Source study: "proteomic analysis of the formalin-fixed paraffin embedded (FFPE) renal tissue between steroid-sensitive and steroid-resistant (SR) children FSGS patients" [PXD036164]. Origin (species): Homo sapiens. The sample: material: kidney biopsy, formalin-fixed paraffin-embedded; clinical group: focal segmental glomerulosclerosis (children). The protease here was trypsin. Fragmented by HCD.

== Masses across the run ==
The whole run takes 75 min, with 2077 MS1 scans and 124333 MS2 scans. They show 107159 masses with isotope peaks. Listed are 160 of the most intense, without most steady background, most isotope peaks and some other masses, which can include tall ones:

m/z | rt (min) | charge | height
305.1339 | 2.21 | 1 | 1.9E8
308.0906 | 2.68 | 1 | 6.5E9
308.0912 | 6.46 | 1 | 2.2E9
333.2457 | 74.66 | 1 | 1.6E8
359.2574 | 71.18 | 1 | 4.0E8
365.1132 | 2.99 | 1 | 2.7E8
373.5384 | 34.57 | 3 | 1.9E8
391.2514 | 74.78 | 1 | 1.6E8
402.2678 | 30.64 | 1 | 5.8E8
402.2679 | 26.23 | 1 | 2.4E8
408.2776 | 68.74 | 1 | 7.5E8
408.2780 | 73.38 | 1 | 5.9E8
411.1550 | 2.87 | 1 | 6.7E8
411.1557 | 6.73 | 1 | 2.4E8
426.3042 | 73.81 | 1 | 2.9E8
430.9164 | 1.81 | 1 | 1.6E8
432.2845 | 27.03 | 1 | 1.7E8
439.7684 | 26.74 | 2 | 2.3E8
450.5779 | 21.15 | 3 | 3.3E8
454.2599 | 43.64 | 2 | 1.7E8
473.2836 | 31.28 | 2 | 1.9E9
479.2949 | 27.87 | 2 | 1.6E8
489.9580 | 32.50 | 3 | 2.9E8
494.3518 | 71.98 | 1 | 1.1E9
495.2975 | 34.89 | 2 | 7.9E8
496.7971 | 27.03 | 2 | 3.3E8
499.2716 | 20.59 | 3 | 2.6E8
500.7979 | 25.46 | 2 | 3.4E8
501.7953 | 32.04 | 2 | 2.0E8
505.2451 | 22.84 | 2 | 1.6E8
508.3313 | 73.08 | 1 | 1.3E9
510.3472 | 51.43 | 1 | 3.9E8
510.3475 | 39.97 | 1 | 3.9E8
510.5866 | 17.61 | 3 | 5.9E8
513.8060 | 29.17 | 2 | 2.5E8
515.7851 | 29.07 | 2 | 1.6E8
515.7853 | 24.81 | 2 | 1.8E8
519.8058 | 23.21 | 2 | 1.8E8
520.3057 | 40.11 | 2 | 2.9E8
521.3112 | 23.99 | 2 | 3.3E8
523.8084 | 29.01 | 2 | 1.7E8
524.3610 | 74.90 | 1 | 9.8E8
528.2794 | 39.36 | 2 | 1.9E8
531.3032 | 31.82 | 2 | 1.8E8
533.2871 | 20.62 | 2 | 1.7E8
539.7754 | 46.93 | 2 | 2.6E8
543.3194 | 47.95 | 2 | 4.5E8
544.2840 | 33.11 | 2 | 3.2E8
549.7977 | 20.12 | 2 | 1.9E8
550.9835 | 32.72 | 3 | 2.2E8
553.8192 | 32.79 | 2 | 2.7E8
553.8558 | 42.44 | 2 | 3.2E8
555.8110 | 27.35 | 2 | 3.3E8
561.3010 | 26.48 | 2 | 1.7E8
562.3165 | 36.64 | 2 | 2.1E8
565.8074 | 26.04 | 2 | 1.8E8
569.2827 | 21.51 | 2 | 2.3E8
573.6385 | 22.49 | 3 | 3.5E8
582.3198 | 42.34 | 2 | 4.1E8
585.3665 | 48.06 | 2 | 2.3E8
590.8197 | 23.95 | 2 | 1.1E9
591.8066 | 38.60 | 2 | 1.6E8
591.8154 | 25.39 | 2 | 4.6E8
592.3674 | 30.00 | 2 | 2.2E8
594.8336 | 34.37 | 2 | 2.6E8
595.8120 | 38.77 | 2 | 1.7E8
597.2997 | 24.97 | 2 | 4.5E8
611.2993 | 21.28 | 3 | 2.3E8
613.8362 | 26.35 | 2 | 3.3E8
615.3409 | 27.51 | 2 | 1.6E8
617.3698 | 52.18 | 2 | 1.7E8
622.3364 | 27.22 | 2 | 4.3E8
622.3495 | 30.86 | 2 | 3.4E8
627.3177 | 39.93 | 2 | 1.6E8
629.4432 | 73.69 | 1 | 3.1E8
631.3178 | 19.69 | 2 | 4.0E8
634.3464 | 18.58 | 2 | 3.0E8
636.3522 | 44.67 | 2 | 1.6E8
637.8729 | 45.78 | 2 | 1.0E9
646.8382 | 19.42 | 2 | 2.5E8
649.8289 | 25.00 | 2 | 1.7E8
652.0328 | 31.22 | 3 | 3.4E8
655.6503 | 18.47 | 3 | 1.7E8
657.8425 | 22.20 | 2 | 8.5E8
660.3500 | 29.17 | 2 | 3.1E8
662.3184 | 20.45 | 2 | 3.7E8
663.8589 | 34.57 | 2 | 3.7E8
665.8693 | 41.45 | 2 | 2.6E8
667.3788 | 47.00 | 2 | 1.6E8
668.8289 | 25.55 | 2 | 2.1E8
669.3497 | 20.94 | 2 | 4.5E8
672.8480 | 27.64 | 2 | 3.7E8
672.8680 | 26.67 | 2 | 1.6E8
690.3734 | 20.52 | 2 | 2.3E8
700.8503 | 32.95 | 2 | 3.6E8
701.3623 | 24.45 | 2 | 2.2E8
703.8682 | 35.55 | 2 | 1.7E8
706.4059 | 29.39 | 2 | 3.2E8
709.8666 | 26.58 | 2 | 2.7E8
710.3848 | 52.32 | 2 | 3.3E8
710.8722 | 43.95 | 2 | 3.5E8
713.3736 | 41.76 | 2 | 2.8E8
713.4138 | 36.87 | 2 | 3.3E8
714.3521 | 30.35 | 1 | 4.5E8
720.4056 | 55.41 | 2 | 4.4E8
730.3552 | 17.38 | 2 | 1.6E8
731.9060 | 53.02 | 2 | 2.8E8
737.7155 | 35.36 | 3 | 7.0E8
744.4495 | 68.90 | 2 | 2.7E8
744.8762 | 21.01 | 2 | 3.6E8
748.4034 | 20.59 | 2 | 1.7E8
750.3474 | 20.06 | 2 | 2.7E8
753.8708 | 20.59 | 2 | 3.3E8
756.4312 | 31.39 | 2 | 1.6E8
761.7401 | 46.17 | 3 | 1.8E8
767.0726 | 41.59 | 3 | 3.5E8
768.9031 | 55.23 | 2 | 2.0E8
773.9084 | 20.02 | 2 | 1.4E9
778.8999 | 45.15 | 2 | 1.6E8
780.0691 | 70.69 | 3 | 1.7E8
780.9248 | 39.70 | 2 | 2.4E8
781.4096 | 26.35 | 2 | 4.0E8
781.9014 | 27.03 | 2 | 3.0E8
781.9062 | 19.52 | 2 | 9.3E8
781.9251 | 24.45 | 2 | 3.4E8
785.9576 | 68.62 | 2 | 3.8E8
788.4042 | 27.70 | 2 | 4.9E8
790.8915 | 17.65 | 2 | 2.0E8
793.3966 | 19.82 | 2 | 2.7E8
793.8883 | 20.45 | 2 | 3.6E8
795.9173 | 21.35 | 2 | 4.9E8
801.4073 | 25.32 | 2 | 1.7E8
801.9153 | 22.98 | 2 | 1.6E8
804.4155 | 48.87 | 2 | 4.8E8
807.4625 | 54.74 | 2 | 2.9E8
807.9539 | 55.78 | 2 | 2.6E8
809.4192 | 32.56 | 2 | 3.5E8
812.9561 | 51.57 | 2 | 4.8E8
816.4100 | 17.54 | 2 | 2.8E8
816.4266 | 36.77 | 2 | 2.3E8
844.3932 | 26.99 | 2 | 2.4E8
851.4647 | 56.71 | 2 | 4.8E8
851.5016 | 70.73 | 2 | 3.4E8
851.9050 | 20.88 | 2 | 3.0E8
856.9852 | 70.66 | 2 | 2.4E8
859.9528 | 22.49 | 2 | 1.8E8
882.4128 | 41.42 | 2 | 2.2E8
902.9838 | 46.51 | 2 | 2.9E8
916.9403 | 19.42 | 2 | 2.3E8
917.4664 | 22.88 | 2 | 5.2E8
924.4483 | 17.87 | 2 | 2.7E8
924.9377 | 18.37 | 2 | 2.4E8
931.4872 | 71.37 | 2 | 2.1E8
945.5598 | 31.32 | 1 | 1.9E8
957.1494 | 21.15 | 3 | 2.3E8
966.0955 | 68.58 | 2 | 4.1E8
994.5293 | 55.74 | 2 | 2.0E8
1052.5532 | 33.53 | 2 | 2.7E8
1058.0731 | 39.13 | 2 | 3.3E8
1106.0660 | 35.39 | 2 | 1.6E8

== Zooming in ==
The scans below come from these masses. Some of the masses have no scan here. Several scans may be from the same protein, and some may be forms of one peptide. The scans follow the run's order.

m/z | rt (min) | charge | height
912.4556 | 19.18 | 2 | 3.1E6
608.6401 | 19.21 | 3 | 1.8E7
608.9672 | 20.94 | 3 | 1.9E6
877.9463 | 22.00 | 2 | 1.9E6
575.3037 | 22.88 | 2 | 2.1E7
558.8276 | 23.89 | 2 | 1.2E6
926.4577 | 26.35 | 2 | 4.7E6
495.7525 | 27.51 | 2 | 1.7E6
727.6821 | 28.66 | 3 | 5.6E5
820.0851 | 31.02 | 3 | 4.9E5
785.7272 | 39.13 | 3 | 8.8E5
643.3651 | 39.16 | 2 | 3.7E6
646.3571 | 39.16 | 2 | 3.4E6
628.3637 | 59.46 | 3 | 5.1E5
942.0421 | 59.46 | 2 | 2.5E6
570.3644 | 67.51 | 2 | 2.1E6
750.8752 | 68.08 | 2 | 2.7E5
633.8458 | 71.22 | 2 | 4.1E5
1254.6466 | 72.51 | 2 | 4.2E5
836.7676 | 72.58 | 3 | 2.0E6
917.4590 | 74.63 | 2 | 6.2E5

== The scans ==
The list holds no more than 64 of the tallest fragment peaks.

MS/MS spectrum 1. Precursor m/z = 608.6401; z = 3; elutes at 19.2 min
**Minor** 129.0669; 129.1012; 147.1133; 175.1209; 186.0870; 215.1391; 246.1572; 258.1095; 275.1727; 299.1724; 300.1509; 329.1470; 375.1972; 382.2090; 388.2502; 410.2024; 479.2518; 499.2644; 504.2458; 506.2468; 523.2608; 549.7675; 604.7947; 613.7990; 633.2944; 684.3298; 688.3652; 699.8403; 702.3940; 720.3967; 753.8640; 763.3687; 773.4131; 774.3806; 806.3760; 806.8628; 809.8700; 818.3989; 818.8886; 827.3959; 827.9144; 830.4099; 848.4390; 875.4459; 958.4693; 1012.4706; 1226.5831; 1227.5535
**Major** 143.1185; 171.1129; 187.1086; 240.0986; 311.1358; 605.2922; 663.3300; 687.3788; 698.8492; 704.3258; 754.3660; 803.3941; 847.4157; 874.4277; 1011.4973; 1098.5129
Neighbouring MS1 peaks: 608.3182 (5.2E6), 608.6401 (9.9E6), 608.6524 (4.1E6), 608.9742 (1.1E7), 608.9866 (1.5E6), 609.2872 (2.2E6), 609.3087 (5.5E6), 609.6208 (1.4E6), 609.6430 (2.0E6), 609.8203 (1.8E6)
Candidates, best first:
#1 GIEQAVQSHAVAEEEAR (prob. 99%)
Fragment assignments: 175.1209 (y1) | 246.1572 (y2) | 375.1972 (y3) | 504.2458 (y4) | 633.2944 (y5) | 704.3258 (y6) | 803.3941 (y7) | 874.4277 (y8) | 1011.4973 (y9) | 506.2468 (y9²⁺) | 1098.5129 (y10) | 549.7675 (y10²⁺) | 1226.5831 (y11) | 613.7990 (y11²⁺) | 663.3300 (y12²⁺) | 698.8492 (y13²⁺) | 827.3959 (y15²⁺) | 171.1129 (b2) | 300.1509 (b3) | 604.7947 (y11-H2O²⁺) | 605.2922 (y11-NH3²⁺) | 753.8640 (y14-H2O²⁺) | 754.3660 (y14-NH3²⁺) | 818.3989 (y15-H2O²⁺) | 818.8886 (y15-NH3²⁺) | 875.4459 (y16-NH3²⁺) | 410.2024 (b4-H2O) | 143.1185 (a2) | 240.0986 (int EQ-H2O) | 258.1095 (int EQ) | 299.1724 (int QAV) | 311.1358 (int EQA-H2O) | 329.1470 (int EQA)

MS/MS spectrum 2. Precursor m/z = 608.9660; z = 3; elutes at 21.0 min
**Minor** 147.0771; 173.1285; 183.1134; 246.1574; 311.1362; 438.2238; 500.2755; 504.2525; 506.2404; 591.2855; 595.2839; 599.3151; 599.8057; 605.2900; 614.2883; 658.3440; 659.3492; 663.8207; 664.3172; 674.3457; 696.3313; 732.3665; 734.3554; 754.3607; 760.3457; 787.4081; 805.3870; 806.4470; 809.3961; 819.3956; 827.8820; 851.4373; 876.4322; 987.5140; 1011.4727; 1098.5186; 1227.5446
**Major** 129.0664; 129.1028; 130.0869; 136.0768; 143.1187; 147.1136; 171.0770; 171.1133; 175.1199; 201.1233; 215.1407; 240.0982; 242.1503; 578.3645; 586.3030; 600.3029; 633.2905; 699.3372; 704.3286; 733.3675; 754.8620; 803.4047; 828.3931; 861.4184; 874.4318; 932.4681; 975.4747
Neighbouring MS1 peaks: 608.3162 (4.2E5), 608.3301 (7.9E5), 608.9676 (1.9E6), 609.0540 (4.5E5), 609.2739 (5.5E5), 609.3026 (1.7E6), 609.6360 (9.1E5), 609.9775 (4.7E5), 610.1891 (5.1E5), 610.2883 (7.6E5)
Relative to scan 1, this peptide measures about 0.98 Da heavier. The peaks in common include that scan's y1, y2, y5, y6, y7, y8, y9²⁺ and y10. Shifted by that mass, divided by the ion's charge: that scan's y11 to 1227.5446, y11²⁺ to 614.2883, y12²⁺ to 663.8207, y13²⁺ to 699.3372, y15²⁺ to 827.8820.
Candidates, best first:
#1 GIEQAVQ[Deamidated]SHAVAEEEAR (prob. 99%)
Fragment assignments: 175.1199 (y1) | 246.1574 (y2) | 633.2905 (y5) | 704.3286 (y6) | 803.4047 (y7) | 874.4318 (y8) | 1011.4727 (y9) | 506.2404 (y9²⁺) | 1098.5186 (y10) | 1227.5446 (y11) | 614.2883 (y11²⁺) | 663.8207 (y12²⁺) | 699.3372 (y13²⁺) | 827.8820 (y15²⁺) | 171.1133 (b2) | 605.2900 (y11-H2O²⁺) | 754.3607 (y14-H2O²⁺) | 754.8620 (y14-NH3²⁺) | 143.1187 (a2) | 242.1503 (int AVA) | 664.3172 (y12²⁺ isotope)

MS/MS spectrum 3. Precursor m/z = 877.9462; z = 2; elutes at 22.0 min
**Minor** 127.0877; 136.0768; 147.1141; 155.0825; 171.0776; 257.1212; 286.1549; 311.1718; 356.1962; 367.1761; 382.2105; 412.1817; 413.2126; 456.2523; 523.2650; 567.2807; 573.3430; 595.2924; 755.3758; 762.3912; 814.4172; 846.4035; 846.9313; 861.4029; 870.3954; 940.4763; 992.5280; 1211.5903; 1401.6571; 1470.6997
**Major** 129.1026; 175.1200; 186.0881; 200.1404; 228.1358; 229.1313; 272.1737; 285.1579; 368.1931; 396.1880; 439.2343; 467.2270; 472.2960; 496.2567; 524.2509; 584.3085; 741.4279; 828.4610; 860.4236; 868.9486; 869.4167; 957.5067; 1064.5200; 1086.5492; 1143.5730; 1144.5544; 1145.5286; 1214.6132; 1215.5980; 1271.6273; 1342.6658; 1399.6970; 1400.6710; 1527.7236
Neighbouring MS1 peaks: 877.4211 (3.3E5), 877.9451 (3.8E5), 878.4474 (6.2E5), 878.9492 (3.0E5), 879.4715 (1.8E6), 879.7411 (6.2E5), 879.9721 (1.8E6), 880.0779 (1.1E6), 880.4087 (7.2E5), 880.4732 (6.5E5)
Candidates, best first:
#1 [Carbamidomethyl]-GLGAGAGAGEESPATSLPR (prob. 30%)
Fragment assignments: 175.1200 (y1) | 272.1737 (y2) | 472.2960 (y4) | 573.3430 (y5) | 741.4279 (y7) | 828.4610 (y8) | 957.5067 (y9) | 1086.5492 (y10) | 1143.5730 (y11) | 1214.6132 (y12) | 1271.6273 (y13) | 1342.6658 (y14) | 1399.6970 (y15) | 228.1358 (b2) | 285.1579 (b3) | 356.1962 (b4) | 413.2126 (b5) | 940.4763 (y9-NH3) | 755.3758 (y17-H2O²⁺) | 523.2650 (b7-H2O) | 200.1404 (a2) | 868.9486 (prec-H2O²⁺) | 869.4167 (prec-NH3²⁺) | 186.0881 (int GAG)

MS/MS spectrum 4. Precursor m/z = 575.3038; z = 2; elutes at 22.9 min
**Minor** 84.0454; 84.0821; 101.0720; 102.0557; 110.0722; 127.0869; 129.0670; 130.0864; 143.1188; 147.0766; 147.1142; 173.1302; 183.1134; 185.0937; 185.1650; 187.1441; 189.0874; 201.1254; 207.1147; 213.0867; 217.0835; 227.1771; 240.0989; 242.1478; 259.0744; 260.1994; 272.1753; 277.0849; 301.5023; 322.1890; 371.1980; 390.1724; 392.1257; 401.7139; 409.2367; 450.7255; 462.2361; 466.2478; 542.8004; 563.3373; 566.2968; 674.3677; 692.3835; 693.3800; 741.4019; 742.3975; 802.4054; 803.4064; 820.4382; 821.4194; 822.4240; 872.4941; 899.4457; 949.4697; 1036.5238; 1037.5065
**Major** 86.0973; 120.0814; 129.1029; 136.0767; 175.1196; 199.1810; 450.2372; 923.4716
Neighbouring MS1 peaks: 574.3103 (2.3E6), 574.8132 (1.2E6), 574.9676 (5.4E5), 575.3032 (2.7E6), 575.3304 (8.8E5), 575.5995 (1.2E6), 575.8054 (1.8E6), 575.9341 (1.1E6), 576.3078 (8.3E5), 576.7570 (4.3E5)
Candidates, best first:
#1 LSEQELQFR (prob. 99%)
Fragment assignments: 175.1196 (y1) | 322.1890 (y2) | 450.2372 (y3) | 563.3373 (y4) | 692.3835 (y5) | 820.4382 (y6) | 949.4697 (y7) | 1036.5238 (y8) | 201.1254 (b2) | 674.3677 (y5-H2O) | 802.4054 (y6-H2O) | 803.4064 (y6-NH3) | 401.7139 (y6-H2O²⁺) | 466.2478 (y7-H2O²⁺) | 183.1134 (b2-H2O) | 173.1302 (a2) | 566.2968 (prec-H2O²⁺) | 189.0874 (int SE-CO) | 217.0835 (int SE) | 371.1980 (int QEL) | 84.0454 (immonium E-H2O) | 86.0973 (immonium L/I) | 101.0720 (immonium Q) | 102.0557 (immonium E) | 120.0814 (immonium F)

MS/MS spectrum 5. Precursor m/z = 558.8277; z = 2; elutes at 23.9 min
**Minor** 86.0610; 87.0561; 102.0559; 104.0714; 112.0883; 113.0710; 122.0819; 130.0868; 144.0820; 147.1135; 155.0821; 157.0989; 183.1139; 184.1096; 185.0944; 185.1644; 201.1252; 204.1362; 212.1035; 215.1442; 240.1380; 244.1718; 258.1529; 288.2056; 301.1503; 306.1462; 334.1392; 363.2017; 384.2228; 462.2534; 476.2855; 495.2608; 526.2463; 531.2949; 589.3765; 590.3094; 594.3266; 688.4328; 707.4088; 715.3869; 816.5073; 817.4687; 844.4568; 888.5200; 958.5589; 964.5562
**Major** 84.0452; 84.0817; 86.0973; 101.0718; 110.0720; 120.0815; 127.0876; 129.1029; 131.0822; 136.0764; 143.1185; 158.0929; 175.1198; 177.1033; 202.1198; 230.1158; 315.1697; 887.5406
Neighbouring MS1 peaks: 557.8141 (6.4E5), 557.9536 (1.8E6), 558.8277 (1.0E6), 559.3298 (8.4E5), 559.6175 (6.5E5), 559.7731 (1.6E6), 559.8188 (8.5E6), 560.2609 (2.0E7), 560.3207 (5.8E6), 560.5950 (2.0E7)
Candidates, best first:
#1 [Carbamidomethyl]-TAAQVLLSTR (prob. 70%)
Fragment assignments: 175.1198 (y1) | 363.2017 (y3) | 476.2855 (y4) | 589.3765 (y5) | 688.4328 (y6) | 816.5073 (y7) | 887.5406 (y8) | 958.5589 (y9) | 230.1158 (b2) | 301.1503 (b3) | 158.0929 (y1-NH3) | 258.1529 (y2-H2O) | 212.1035 (b2-H2O) | 131.0822 (a1) | 202.1198 (a2) | 84.0452 (immonium Q-NH3) | 86.0973 (immonium L/I) | 101.0718 (immonium Q) | 112.0883 (immonium R-NH3)

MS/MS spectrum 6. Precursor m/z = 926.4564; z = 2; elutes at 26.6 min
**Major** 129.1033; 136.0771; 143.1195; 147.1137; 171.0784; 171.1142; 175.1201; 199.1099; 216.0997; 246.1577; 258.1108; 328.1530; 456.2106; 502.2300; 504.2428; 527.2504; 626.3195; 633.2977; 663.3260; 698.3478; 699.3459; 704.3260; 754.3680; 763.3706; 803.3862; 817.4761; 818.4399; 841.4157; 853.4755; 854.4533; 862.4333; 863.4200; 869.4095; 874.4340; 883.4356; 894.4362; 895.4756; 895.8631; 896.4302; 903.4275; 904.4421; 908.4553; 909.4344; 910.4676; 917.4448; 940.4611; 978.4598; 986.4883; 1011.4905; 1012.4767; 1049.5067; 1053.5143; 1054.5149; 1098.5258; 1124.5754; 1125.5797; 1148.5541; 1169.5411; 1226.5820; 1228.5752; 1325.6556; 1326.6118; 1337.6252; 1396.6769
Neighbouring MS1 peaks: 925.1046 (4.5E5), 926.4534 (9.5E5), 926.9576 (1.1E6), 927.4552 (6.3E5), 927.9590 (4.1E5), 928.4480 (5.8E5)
Relative to scan 1, the neutral mass is about 28.00 Da heavier. Shared peaks include that scan's y5, y6, y7, y8, y9, y10, y11 and y12²⁺. Moved by the same mass: scan 1's b2 to 199.1099, b3 to 328.1530.
Candidates, best first:
#1 [Formyl]-GIEQAVQSHAVAEEEAR (prob. 90%)
Fragment assignments: 175.1201 (y1) | 246.1577 (y2) | 504.2428 (y4) | 633.2977 (y5) | 704.3260 (y6) | 803.3862 (y7) | 874.4340 (y8) | 1011.4905 (y9) | 1098.5258 (y10) | 1226.5820 (y11) | 1325.6556 (y12) | 663.3260 (y12²⁺) | 1396.6769 (y13) | 199.1099 (b2) | 328.1530 (b3) | 456.2106 (b4) | 527.2504 (b5) | 626.3195 (b6) | 754.3680 (b7) | 841.4157 (b8) | 978.4598 (b9) | 1049.5067 (b10) | 171.1142 (a2) | 917.4448 (prec-H2O²⁺) | 216.0997 (int QS) | 258.1108 (int EQ)

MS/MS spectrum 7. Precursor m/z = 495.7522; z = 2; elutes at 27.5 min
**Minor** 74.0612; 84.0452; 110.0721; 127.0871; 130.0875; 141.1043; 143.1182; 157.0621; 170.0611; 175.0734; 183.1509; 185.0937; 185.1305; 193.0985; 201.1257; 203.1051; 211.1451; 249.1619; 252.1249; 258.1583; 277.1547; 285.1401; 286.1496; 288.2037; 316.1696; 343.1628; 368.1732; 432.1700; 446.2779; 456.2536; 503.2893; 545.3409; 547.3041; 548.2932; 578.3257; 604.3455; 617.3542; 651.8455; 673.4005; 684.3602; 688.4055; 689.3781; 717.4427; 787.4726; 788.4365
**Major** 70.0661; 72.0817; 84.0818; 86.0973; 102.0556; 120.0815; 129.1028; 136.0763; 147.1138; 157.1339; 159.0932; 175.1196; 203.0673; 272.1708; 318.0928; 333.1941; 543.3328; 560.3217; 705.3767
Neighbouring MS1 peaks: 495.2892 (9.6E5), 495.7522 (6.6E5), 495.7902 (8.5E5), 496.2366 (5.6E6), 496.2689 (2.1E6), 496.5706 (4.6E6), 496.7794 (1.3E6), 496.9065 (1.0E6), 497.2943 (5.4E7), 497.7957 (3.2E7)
Candidates, best first:
#1 SDDIGGLWK (prob. 99%)
Fragment assignments: 147.1138 (y1) | 333.1941 (y2) | 446.2779 (y3) | 560.3217 (y5) | 673.4005 (y6) | 788.4365 (y7) | 203.0673 (b2) | 318.0928 (b3) | 129.1028 (y1-H2O) | 130.0875 (y1-NH3) | 316.1696 (y2-NH3) | 175.0734 (a2) | 343.1628 (int DIGG) | 84.0818 (immonium K-NH3) | 86.0973 (immonium L/I) | 159.0932 (immonium W)

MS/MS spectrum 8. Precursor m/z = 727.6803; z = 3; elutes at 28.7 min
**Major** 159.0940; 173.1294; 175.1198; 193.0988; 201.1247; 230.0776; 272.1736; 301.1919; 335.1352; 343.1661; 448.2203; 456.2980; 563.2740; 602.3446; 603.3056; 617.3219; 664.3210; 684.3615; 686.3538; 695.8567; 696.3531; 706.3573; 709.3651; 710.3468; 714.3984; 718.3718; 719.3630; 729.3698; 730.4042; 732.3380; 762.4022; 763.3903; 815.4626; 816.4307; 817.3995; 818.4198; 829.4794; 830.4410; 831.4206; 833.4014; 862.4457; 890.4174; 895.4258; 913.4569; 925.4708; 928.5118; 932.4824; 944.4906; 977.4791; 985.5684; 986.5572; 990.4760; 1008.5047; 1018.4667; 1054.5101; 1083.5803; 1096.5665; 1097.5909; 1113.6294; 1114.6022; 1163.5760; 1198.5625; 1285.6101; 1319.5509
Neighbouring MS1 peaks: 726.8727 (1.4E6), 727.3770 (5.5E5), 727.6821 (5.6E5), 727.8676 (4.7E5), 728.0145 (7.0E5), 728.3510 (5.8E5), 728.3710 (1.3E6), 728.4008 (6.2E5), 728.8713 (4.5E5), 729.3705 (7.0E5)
Candidates, best first:
#1 RPDFSETGQWDVVTETEGK (prob. 90%)
Fragment assignments: 563.2740 (y5) | 664.3210 (y6) | 763.3903 (y7) | 862.4457 (y8) | 977.4791 (y9) | 1163.5760 (y10) | 603.3056 (b5) | 732.3380 (b6) | 833.4014 (b7) | 890.4174 (b8) | 1018.4667 (b9) | 1319.5509 (b11) | 990.4760 (a9) | 159.0940 (immonium W)

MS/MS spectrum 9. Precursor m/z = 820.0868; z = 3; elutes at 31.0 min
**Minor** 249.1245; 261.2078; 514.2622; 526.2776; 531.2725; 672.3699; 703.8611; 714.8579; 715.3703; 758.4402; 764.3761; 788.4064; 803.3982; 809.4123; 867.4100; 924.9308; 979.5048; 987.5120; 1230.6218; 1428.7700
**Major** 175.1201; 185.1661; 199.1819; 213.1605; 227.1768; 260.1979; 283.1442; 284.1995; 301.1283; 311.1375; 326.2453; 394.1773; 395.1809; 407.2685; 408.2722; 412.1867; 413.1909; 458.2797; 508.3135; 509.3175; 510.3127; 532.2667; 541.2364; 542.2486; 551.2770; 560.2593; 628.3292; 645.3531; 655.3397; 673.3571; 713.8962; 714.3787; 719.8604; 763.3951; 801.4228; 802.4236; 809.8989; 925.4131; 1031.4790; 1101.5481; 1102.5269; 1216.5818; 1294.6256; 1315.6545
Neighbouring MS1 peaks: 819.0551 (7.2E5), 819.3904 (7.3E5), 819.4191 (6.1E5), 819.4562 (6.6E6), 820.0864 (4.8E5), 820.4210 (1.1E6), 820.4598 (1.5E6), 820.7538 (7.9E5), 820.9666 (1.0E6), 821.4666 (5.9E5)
Candidates, best first:
#1 VIAINVDDPDAANYNDINDVK[Methyl]R (prob. 25%)
#2 VIAINVDDPDAANYNDIND[Methyl]VKR (prob. 5%)
#3 VIAINVDDPDAANYND[Methyl]INDVKR (prob. 5%)
The site of the modification is ambiguous.
Fragment assignments (first sequence): 175.1201 (y1) | 758.4402 (y6) | 987.5120 (y8) | 703.8611 (y12²⁺) | 809.8989 (y14²⁺) | 867.4100 (y15²⁺) | 924.9308 (y16²⁺) | 1031.4790 (y18²⁺) | 213.1605 (b2) | 284.1995 (b3) | 628.3292 (y5-NH3) | 185.1661 (a2)

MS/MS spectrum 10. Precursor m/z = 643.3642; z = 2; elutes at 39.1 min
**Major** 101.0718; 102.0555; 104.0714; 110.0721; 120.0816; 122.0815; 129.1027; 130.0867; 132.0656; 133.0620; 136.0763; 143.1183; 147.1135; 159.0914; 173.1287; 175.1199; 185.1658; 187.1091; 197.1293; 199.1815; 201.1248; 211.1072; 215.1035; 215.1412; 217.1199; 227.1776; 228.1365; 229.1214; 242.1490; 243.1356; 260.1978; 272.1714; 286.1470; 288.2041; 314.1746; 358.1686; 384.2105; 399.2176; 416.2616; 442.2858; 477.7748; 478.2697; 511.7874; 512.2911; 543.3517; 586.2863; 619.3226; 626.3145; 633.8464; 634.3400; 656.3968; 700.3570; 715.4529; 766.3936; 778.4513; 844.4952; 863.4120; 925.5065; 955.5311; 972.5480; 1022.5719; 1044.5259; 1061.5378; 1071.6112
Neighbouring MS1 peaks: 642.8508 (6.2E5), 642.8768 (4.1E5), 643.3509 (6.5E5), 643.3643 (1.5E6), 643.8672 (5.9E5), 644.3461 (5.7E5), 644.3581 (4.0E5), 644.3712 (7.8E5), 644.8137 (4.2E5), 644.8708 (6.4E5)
Candidates, best first: unknown

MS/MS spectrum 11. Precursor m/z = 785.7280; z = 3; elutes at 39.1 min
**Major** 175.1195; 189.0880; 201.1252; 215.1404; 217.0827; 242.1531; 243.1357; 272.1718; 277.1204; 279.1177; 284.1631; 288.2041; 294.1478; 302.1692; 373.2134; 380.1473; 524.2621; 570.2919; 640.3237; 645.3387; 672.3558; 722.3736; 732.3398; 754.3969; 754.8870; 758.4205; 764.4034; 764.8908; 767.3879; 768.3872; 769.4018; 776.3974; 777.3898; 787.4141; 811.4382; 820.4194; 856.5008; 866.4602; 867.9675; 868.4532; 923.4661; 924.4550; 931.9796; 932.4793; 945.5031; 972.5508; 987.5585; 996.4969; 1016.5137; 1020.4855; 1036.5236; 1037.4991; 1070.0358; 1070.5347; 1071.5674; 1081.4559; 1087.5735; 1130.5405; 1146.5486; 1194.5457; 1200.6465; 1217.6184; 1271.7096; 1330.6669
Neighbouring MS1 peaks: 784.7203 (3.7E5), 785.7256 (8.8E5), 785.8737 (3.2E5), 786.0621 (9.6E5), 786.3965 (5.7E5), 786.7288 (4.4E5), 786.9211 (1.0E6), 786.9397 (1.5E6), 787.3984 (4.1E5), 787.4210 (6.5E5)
Candidates, best first:
#1 SEFEQNLSEK[Methyl]LSEQELQFR (prob. 30%)
#2 SEFEQNLSE[Methyl]KLSEQELQFR (prob. 10%)
The site of the modification is ambiguous.
Fragment assignments (first sequence): 175.1195 (y1) | 820.4194 (y6) | 1036.5236 (y8) | 754.3969 (y12²⁺) | 867.9675 (y14²⁺) | 931.9796 (y15²⁺) | 996.4969 (y16²⁺) | 1070.0358 (y17²⁺) | 217.0827 (b2) | 923.4661 (y15-NH3²⁺) | 189.0880 (a2) | 932.4793 (y15²⁺ isotope) | 1070.5347 (y17²⁺ isotope)

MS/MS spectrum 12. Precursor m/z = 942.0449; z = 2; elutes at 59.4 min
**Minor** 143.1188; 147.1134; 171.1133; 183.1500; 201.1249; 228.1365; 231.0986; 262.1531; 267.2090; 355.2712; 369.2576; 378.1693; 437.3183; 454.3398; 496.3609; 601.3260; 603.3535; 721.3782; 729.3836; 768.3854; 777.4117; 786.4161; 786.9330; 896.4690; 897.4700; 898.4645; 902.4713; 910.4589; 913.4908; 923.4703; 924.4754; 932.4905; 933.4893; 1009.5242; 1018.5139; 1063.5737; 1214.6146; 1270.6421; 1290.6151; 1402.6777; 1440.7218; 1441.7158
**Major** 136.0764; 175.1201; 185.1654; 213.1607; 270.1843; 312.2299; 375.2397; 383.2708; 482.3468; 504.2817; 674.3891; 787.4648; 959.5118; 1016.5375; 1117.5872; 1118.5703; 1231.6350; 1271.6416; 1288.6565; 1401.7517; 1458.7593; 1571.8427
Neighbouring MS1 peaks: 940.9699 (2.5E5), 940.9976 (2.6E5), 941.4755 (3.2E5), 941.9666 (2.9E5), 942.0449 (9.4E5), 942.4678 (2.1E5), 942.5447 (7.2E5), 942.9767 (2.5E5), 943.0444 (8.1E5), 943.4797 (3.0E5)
Candidates, best first:
#1 VLVIGLGNTGGDIAVELSR (prob. 99%)
Fragment assignments: 175.1201 (y1) | 262.1531 (y2) | 375.2397 (y3) | 504.2817 (y4) | 603.3535 (y5) | 674.3891 (y6) | 787.4648 (y7) | 959.5118 (y9) | 1016.5375 (y10) | 1117.5872 (y11) | 1231.6350 (y12) | 1288.6565 (y13) | 1401.7517 (y14) | 1458.7593 (y15) | 1571.8427 (y16) | 786.4161 (y16²⁺) | 213.1607 (b2) | 312.2299 (b3) | 1214.6146 (y12-NH3) | 1270.6421 (y13-H2O) | 1271.6416 (y13-NH3) | 1441.7158 (y15-NH3) | 721.3782 (y15-NH3²⁺) | 777.4117 (y16-H2O²⁺) | 185.1654 (a2) | 143.1188 (int IG-CO) | 171.1133 (int IG) | 201.1249 (int LS) | 228.1365 (int GLG) | 270.1843 (int VIG)

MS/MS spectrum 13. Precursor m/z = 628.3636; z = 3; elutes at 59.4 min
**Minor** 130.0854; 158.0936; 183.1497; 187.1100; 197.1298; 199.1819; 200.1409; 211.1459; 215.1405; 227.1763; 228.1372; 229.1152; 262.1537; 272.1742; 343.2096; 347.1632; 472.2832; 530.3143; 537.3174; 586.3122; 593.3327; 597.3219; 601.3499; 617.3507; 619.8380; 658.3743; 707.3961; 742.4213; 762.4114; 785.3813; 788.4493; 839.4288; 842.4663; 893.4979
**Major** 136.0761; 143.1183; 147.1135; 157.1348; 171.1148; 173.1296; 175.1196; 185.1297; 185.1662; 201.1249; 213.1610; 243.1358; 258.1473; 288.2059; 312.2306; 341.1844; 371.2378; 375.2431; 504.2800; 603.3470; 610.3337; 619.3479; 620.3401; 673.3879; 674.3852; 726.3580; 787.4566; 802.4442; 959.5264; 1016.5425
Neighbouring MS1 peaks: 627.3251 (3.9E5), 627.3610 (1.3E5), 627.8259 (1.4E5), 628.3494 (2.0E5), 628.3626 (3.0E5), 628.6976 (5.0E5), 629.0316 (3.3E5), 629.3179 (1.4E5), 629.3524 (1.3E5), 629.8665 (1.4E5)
The same neutral mass as scan 12, at another charge and at about the same time. Recurring here: scan 12's y1, y2, y3, y4, y5, y6, y9 and y10.
Candidates, best first:
#1 VLVIGLGNTGGDIAVELSR (prob. 99%)
Fragment assignments: 175.1196 (y1) | 262.1537 (y2) | 375.2431 (y3) | 504.2800 (y4) | 603.3470 (y5) | 674.3852 (y6) | 959.5264 (y9) | 1016.5425 (y10) | 213.1610 (b2) | 312.2306 (b3) | 158.0936 (y1-NH3) | 185.1662 (a2) | 228.1372 (int GLG)

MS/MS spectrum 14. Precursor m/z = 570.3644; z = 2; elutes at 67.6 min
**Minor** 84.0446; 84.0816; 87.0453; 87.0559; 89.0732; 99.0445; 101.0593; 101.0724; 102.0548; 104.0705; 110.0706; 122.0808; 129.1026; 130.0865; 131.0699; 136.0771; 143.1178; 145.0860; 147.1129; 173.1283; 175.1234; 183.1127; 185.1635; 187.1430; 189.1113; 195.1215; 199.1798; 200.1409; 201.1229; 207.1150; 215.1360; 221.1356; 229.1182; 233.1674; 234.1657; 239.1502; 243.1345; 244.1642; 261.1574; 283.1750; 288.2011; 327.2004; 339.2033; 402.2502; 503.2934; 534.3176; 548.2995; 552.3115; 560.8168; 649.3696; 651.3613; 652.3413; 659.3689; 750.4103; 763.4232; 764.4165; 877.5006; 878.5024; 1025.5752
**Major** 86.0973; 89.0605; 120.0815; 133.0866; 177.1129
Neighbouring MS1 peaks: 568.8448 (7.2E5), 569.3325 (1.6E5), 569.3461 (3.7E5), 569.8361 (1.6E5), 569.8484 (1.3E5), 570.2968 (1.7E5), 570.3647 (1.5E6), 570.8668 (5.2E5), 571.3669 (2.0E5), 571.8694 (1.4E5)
Candidates, best first: no peptide assigned

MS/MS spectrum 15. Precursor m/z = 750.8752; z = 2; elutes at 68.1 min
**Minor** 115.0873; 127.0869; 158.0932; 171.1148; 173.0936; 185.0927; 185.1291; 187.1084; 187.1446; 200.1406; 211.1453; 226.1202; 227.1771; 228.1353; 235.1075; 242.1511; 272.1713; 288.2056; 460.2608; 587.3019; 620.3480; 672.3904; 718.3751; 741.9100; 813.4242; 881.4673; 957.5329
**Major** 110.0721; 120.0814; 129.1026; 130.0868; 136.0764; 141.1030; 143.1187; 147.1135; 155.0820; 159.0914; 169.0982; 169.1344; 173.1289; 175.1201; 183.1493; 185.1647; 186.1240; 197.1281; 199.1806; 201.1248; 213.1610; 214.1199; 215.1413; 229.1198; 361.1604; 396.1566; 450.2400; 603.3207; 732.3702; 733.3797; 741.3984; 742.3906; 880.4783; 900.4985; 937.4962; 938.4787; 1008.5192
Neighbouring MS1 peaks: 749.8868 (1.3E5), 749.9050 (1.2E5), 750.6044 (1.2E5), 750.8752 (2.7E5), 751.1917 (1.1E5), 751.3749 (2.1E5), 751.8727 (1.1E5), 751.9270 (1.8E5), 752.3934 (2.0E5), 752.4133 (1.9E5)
Candidates, best first:
#1 [Formyl]-FYGPAGPYGIFAGR (prob. 85%)
Fragment assignments: 175.1201 (y1) | 450.2400 (y4) | 620.3480 (y6) | 880.4783 (y8) | 937.4962 (y9) | 1008.5192 (y10) | 396.1566 (b3) | 158.0932 (y1-NH3) | 603.3207 (y6-NH3) | 226.1202 (int GPA) | 120.0814 (immonium F) | 136.0764 (immonium Y)

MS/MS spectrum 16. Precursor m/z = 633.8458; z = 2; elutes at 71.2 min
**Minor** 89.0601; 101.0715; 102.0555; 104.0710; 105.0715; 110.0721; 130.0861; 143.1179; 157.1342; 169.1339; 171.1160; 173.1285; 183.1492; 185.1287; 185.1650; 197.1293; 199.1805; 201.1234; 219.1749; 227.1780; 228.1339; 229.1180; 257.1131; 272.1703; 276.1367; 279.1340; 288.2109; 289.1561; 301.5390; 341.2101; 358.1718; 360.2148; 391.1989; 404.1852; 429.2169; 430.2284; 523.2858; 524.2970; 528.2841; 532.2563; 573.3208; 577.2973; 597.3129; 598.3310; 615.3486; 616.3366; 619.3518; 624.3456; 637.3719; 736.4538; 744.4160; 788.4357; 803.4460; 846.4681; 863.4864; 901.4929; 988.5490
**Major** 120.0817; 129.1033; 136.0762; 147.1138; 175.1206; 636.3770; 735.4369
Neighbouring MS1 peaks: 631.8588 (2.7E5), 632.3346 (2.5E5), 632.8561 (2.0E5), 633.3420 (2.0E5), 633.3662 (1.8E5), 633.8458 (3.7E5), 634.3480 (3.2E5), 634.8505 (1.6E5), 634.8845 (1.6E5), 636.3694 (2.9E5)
Candidates, best first: no peptide assigned

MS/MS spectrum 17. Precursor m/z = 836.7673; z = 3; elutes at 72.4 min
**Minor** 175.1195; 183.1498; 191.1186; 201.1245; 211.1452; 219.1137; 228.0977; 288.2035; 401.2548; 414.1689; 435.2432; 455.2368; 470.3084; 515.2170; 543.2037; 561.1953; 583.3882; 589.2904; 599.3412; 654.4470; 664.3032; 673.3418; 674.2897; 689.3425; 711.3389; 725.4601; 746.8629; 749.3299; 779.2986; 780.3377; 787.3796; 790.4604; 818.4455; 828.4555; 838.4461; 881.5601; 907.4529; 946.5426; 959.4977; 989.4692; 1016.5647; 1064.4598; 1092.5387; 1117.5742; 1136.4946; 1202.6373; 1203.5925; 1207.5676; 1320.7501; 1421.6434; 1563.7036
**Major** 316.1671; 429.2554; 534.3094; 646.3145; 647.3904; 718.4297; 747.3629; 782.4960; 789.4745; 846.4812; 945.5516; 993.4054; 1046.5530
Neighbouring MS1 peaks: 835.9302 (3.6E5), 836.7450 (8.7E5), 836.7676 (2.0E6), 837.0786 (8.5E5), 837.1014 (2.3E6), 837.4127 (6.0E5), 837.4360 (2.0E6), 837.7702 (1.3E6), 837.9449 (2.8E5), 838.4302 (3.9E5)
Candidates, best first:
#1 AFPLPM[Oxidation]SFGQDVDAAVGAALVM[Oxidation]LR (prob. 99%)
Fragment assignments: 175.1195 (y1) | 288.2035 (y2) | 435.2432 (y3) | 534.3094 (y4) | 647.3904 (y5) | 718.4297 (y6) | 789.4745 (y7) | 846.4812 (y8) | 945.5516 (y9) | 1202.6373 (y12) | 219.1137 (b2) | 316.1671 (b3) | 429.2554 (b4) | 673.3418 (b6) | 907.4529 (b8) | 1092.5387 (b10) | 1207.5676 (b11) | 1421.6434 (b13) | 1563.7036 (b15) | 470.3084 (y4-CH4SO) | 782.4960 (y8-CH4SO) | 881.5601 (y9-CH4SO) | 191.1186 (a2) | 401.2548 (a4) | 183.1498 (int PL-CO) | 211.1452 (int PL) | 455.2368 (int PLPM[Oxidation])

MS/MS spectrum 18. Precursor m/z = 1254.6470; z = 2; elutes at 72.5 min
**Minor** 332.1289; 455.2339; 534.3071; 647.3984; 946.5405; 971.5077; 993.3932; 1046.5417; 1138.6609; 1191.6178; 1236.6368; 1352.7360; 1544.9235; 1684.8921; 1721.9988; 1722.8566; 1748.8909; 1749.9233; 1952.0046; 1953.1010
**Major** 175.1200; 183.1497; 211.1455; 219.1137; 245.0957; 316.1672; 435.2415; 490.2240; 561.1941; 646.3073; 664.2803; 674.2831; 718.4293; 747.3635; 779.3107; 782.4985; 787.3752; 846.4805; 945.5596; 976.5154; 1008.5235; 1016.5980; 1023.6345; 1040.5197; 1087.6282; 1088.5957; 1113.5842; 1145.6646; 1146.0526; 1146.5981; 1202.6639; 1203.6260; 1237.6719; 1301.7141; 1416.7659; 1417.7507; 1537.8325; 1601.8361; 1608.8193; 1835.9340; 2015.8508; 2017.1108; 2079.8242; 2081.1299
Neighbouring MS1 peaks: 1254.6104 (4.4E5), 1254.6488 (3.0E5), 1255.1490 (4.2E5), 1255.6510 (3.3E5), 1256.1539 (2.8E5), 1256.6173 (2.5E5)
Same neutral mass as scan 17, in a different charge state and at about the same time. The peaks in common include scan 17's y1, y3, y4, y5, y6, y8, y9 and y12.
Candidates, best first:
#1 AFPLPM[Oxidation]SFGQDVDAAVGAALVM[Oxidation]LR (prob. 99%)
Fragment assignments: 175.1200 (y1) | 435.2415 (y3) | 534.3071 (y4) | 647.3984 (y5) | 718.4293 (y6) | 846.4805 (y8) | 945.5596 (y9) | 1016.5980 (y10) | 1087.6282 (y11) | 1202.6639 (y12) | 1301.7141 (y13) | 1416.7659 (y14) | 1601.8361 (y16) | 1748.8909 (y17) | 1835.9340 (y18) | 1040.5197 (y20²⁺) | 219.1137 (b2) | 316.1672 (b3) | 1023.6345 (y11-CH4SO) | 1138.6609 (y12-CH4SO) | 1537.8325 (y16-CH4SO) | 1008.5235 (y20-CH4SO²⁺) | 332.1289 (int PM[Oxidation]S) | 455.2339 (int PLPM[Oxidation]) | 664.2803 (int PM[Oxidation]SFGQ)

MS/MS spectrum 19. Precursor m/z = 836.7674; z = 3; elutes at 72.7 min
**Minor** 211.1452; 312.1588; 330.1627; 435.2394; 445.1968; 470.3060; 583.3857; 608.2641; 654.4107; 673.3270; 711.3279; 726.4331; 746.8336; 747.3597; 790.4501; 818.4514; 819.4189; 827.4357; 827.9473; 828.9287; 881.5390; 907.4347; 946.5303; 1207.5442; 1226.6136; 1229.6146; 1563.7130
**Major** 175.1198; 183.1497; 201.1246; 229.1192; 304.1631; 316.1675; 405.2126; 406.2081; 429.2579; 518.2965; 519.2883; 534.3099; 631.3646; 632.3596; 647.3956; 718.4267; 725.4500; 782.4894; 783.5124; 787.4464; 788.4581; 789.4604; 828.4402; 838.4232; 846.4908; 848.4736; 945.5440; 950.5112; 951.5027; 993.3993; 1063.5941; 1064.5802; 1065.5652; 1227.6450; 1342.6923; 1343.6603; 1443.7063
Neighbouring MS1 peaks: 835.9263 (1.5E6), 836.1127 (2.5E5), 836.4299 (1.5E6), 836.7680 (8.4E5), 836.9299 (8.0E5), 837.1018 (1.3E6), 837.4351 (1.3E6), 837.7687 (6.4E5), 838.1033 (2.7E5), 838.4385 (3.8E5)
The same precursor as scan 17 and at about the same time. Shared peaks include scan 17's y1, y3, y4, y5, y6, y7, y8 and y9.
Candidates, best first:
#1 AFPLPM[Oxidation]SFGQDVDAAVGAALVM[Oxidation]LR (prob. 99%)
Fragment assignments: 175.1198 (y1) | 435.2394 (y3) | 534.3099 (y4) | 647.3956 (y5) | 718.4267 (y6) | 789.4604 (y7) | 846.4908 (y8) | 945.5440 (y9) | 316.1675 (b3) | 429.2579 (b4) | 673.3270 (b6) | 907.4347 (b8) | 1207.5442 (b11) | 1563.7130 (b15) | 470.3060 (y4-CH4SO) | 782.4894 (y8-CH4SO)

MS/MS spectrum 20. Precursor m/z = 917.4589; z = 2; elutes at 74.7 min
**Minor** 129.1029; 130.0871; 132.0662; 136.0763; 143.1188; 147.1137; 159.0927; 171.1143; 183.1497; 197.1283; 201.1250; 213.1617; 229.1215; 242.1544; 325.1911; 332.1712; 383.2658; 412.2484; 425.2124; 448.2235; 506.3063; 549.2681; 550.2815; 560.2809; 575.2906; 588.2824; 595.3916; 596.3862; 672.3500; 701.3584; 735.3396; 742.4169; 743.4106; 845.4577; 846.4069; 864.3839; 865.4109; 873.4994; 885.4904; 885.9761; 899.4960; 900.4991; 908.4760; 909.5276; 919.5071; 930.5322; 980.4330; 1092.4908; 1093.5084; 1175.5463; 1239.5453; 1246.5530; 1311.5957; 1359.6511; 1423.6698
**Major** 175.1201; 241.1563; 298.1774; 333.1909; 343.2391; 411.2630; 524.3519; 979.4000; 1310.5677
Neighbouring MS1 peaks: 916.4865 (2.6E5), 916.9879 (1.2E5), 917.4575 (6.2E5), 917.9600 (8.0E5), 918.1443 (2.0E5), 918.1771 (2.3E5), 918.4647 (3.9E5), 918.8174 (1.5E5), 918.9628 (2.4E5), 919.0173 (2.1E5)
Candidates, best first:
#1 [Formyl]-VLGILAM[Oxidation]IDEGETDWK (prob. 90%)
Fragment assignments: 147.1137 (y1) | 333.1909 (y2) | 448.2235 (y3) | 549.2681 (y4) | 735.3396 (y6) | 864.3839 (y7) | 979.4000 (y8) | 1092.4908 (y9) | 1239.5453 (y10) | 1310.5677 (y11) | 1423.6698 (y12) | 241.1563 (b2) | 298.1774 (b3) | 411.2630 (b4) | 524.3519 (b5) | 595.3916 (b6) | 742.4169 (b7) | 129.1029 (y1-H2O) | 130.0871 (y1-NH3) | 1359.6511 (y12-CH4SO) | 213.1617 (a2) | 383.2658 (a4) | 143.1188 (int LG-CO) | 171.1143 (int LG) | 201.1250 (int ID-CO) | 229.1215 (int ID) | 159.0927 (immonium W)

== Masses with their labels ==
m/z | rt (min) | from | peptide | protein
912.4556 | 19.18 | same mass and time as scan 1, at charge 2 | GIEQAVQSHAVAEEEAR | IMMT
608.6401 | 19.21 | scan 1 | GIEQAVQSHAVAEEEAR | IMMT
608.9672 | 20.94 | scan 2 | GIEQAVQ[Deamidated]SHAVAEEEAR | IMMT
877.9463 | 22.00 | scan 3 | [Carbamidomethyl]-GLGAGAGAGEESPATSLPR (only a guess) | PGRMC2, if the peptide is right
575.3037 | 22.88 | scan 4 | LSEQELQFR | IMMT
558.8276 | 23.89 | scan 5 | [Carbamidomethyl]-TAAQVLLSTR (uncertain) | FMO4, if the peptide is right
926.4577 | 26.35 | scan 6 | [Formyl]-GIEQAVQSHAVAEEEAR | IMMT
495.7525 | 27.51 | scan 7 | SDDIGGLWK | FMO4
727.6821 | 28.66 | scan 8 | RPDFSETGQWDVVTETEGK | FMO4
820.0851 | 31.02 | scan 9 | VIAINVDDPDAANYNDINDVK[Methyl]R (only a guess) | PPA1, if the peptide is right
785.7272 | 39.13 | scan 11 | SEFEQNLSEK[Methyl]LSEQELQFR (only a guess) | IMMT, if the peptide is right
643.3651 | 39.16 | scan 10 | unknown | -
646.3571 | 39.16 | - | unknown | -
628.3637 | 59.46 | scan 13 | VLVIGLGNTGGDIAVELSR | FMO4
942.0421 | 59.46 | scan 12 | VLVIGLGNTGGDIAVELSR | FMO4
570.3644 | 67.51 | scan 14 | unknown | -
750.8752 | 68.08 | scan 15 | [Formyl]-FYGPAGPYGIFAGR | PGRMC2
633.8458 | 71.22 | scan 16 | unknown | -
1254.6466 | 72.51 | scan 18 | AFPLPM[Oxidation]SFGQDVDAAVGAALVM[Oxidation]LR | SHPK
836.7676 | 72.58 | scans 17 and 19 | AFPLPM[Oxidation]SFGQDVDAAVGAALVM[Oxidation]LR | SHPK
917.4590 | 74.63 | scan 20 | [Formyl]-VLGILAM[Oxidation]IDEGETDWK | PPA1

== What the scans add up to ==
- Scans 1, 2, 4 and 6: 2 peptides of MICOS complex subunit MIC60 (IMMT, Q16891). These scans cover residues 517-525 and 548-564 of its 758 residues. Scan 11 may belong here too.
- Scans 7, 8, 12 and 13: 3 peptides of Dimethylaniline monooxygenase [N-oxide-forming] 4 (FMO4, P31512). These scans cover residues 34-42, 116-134 and 187-205 of its 558 residues. Scan 5 may belong here too.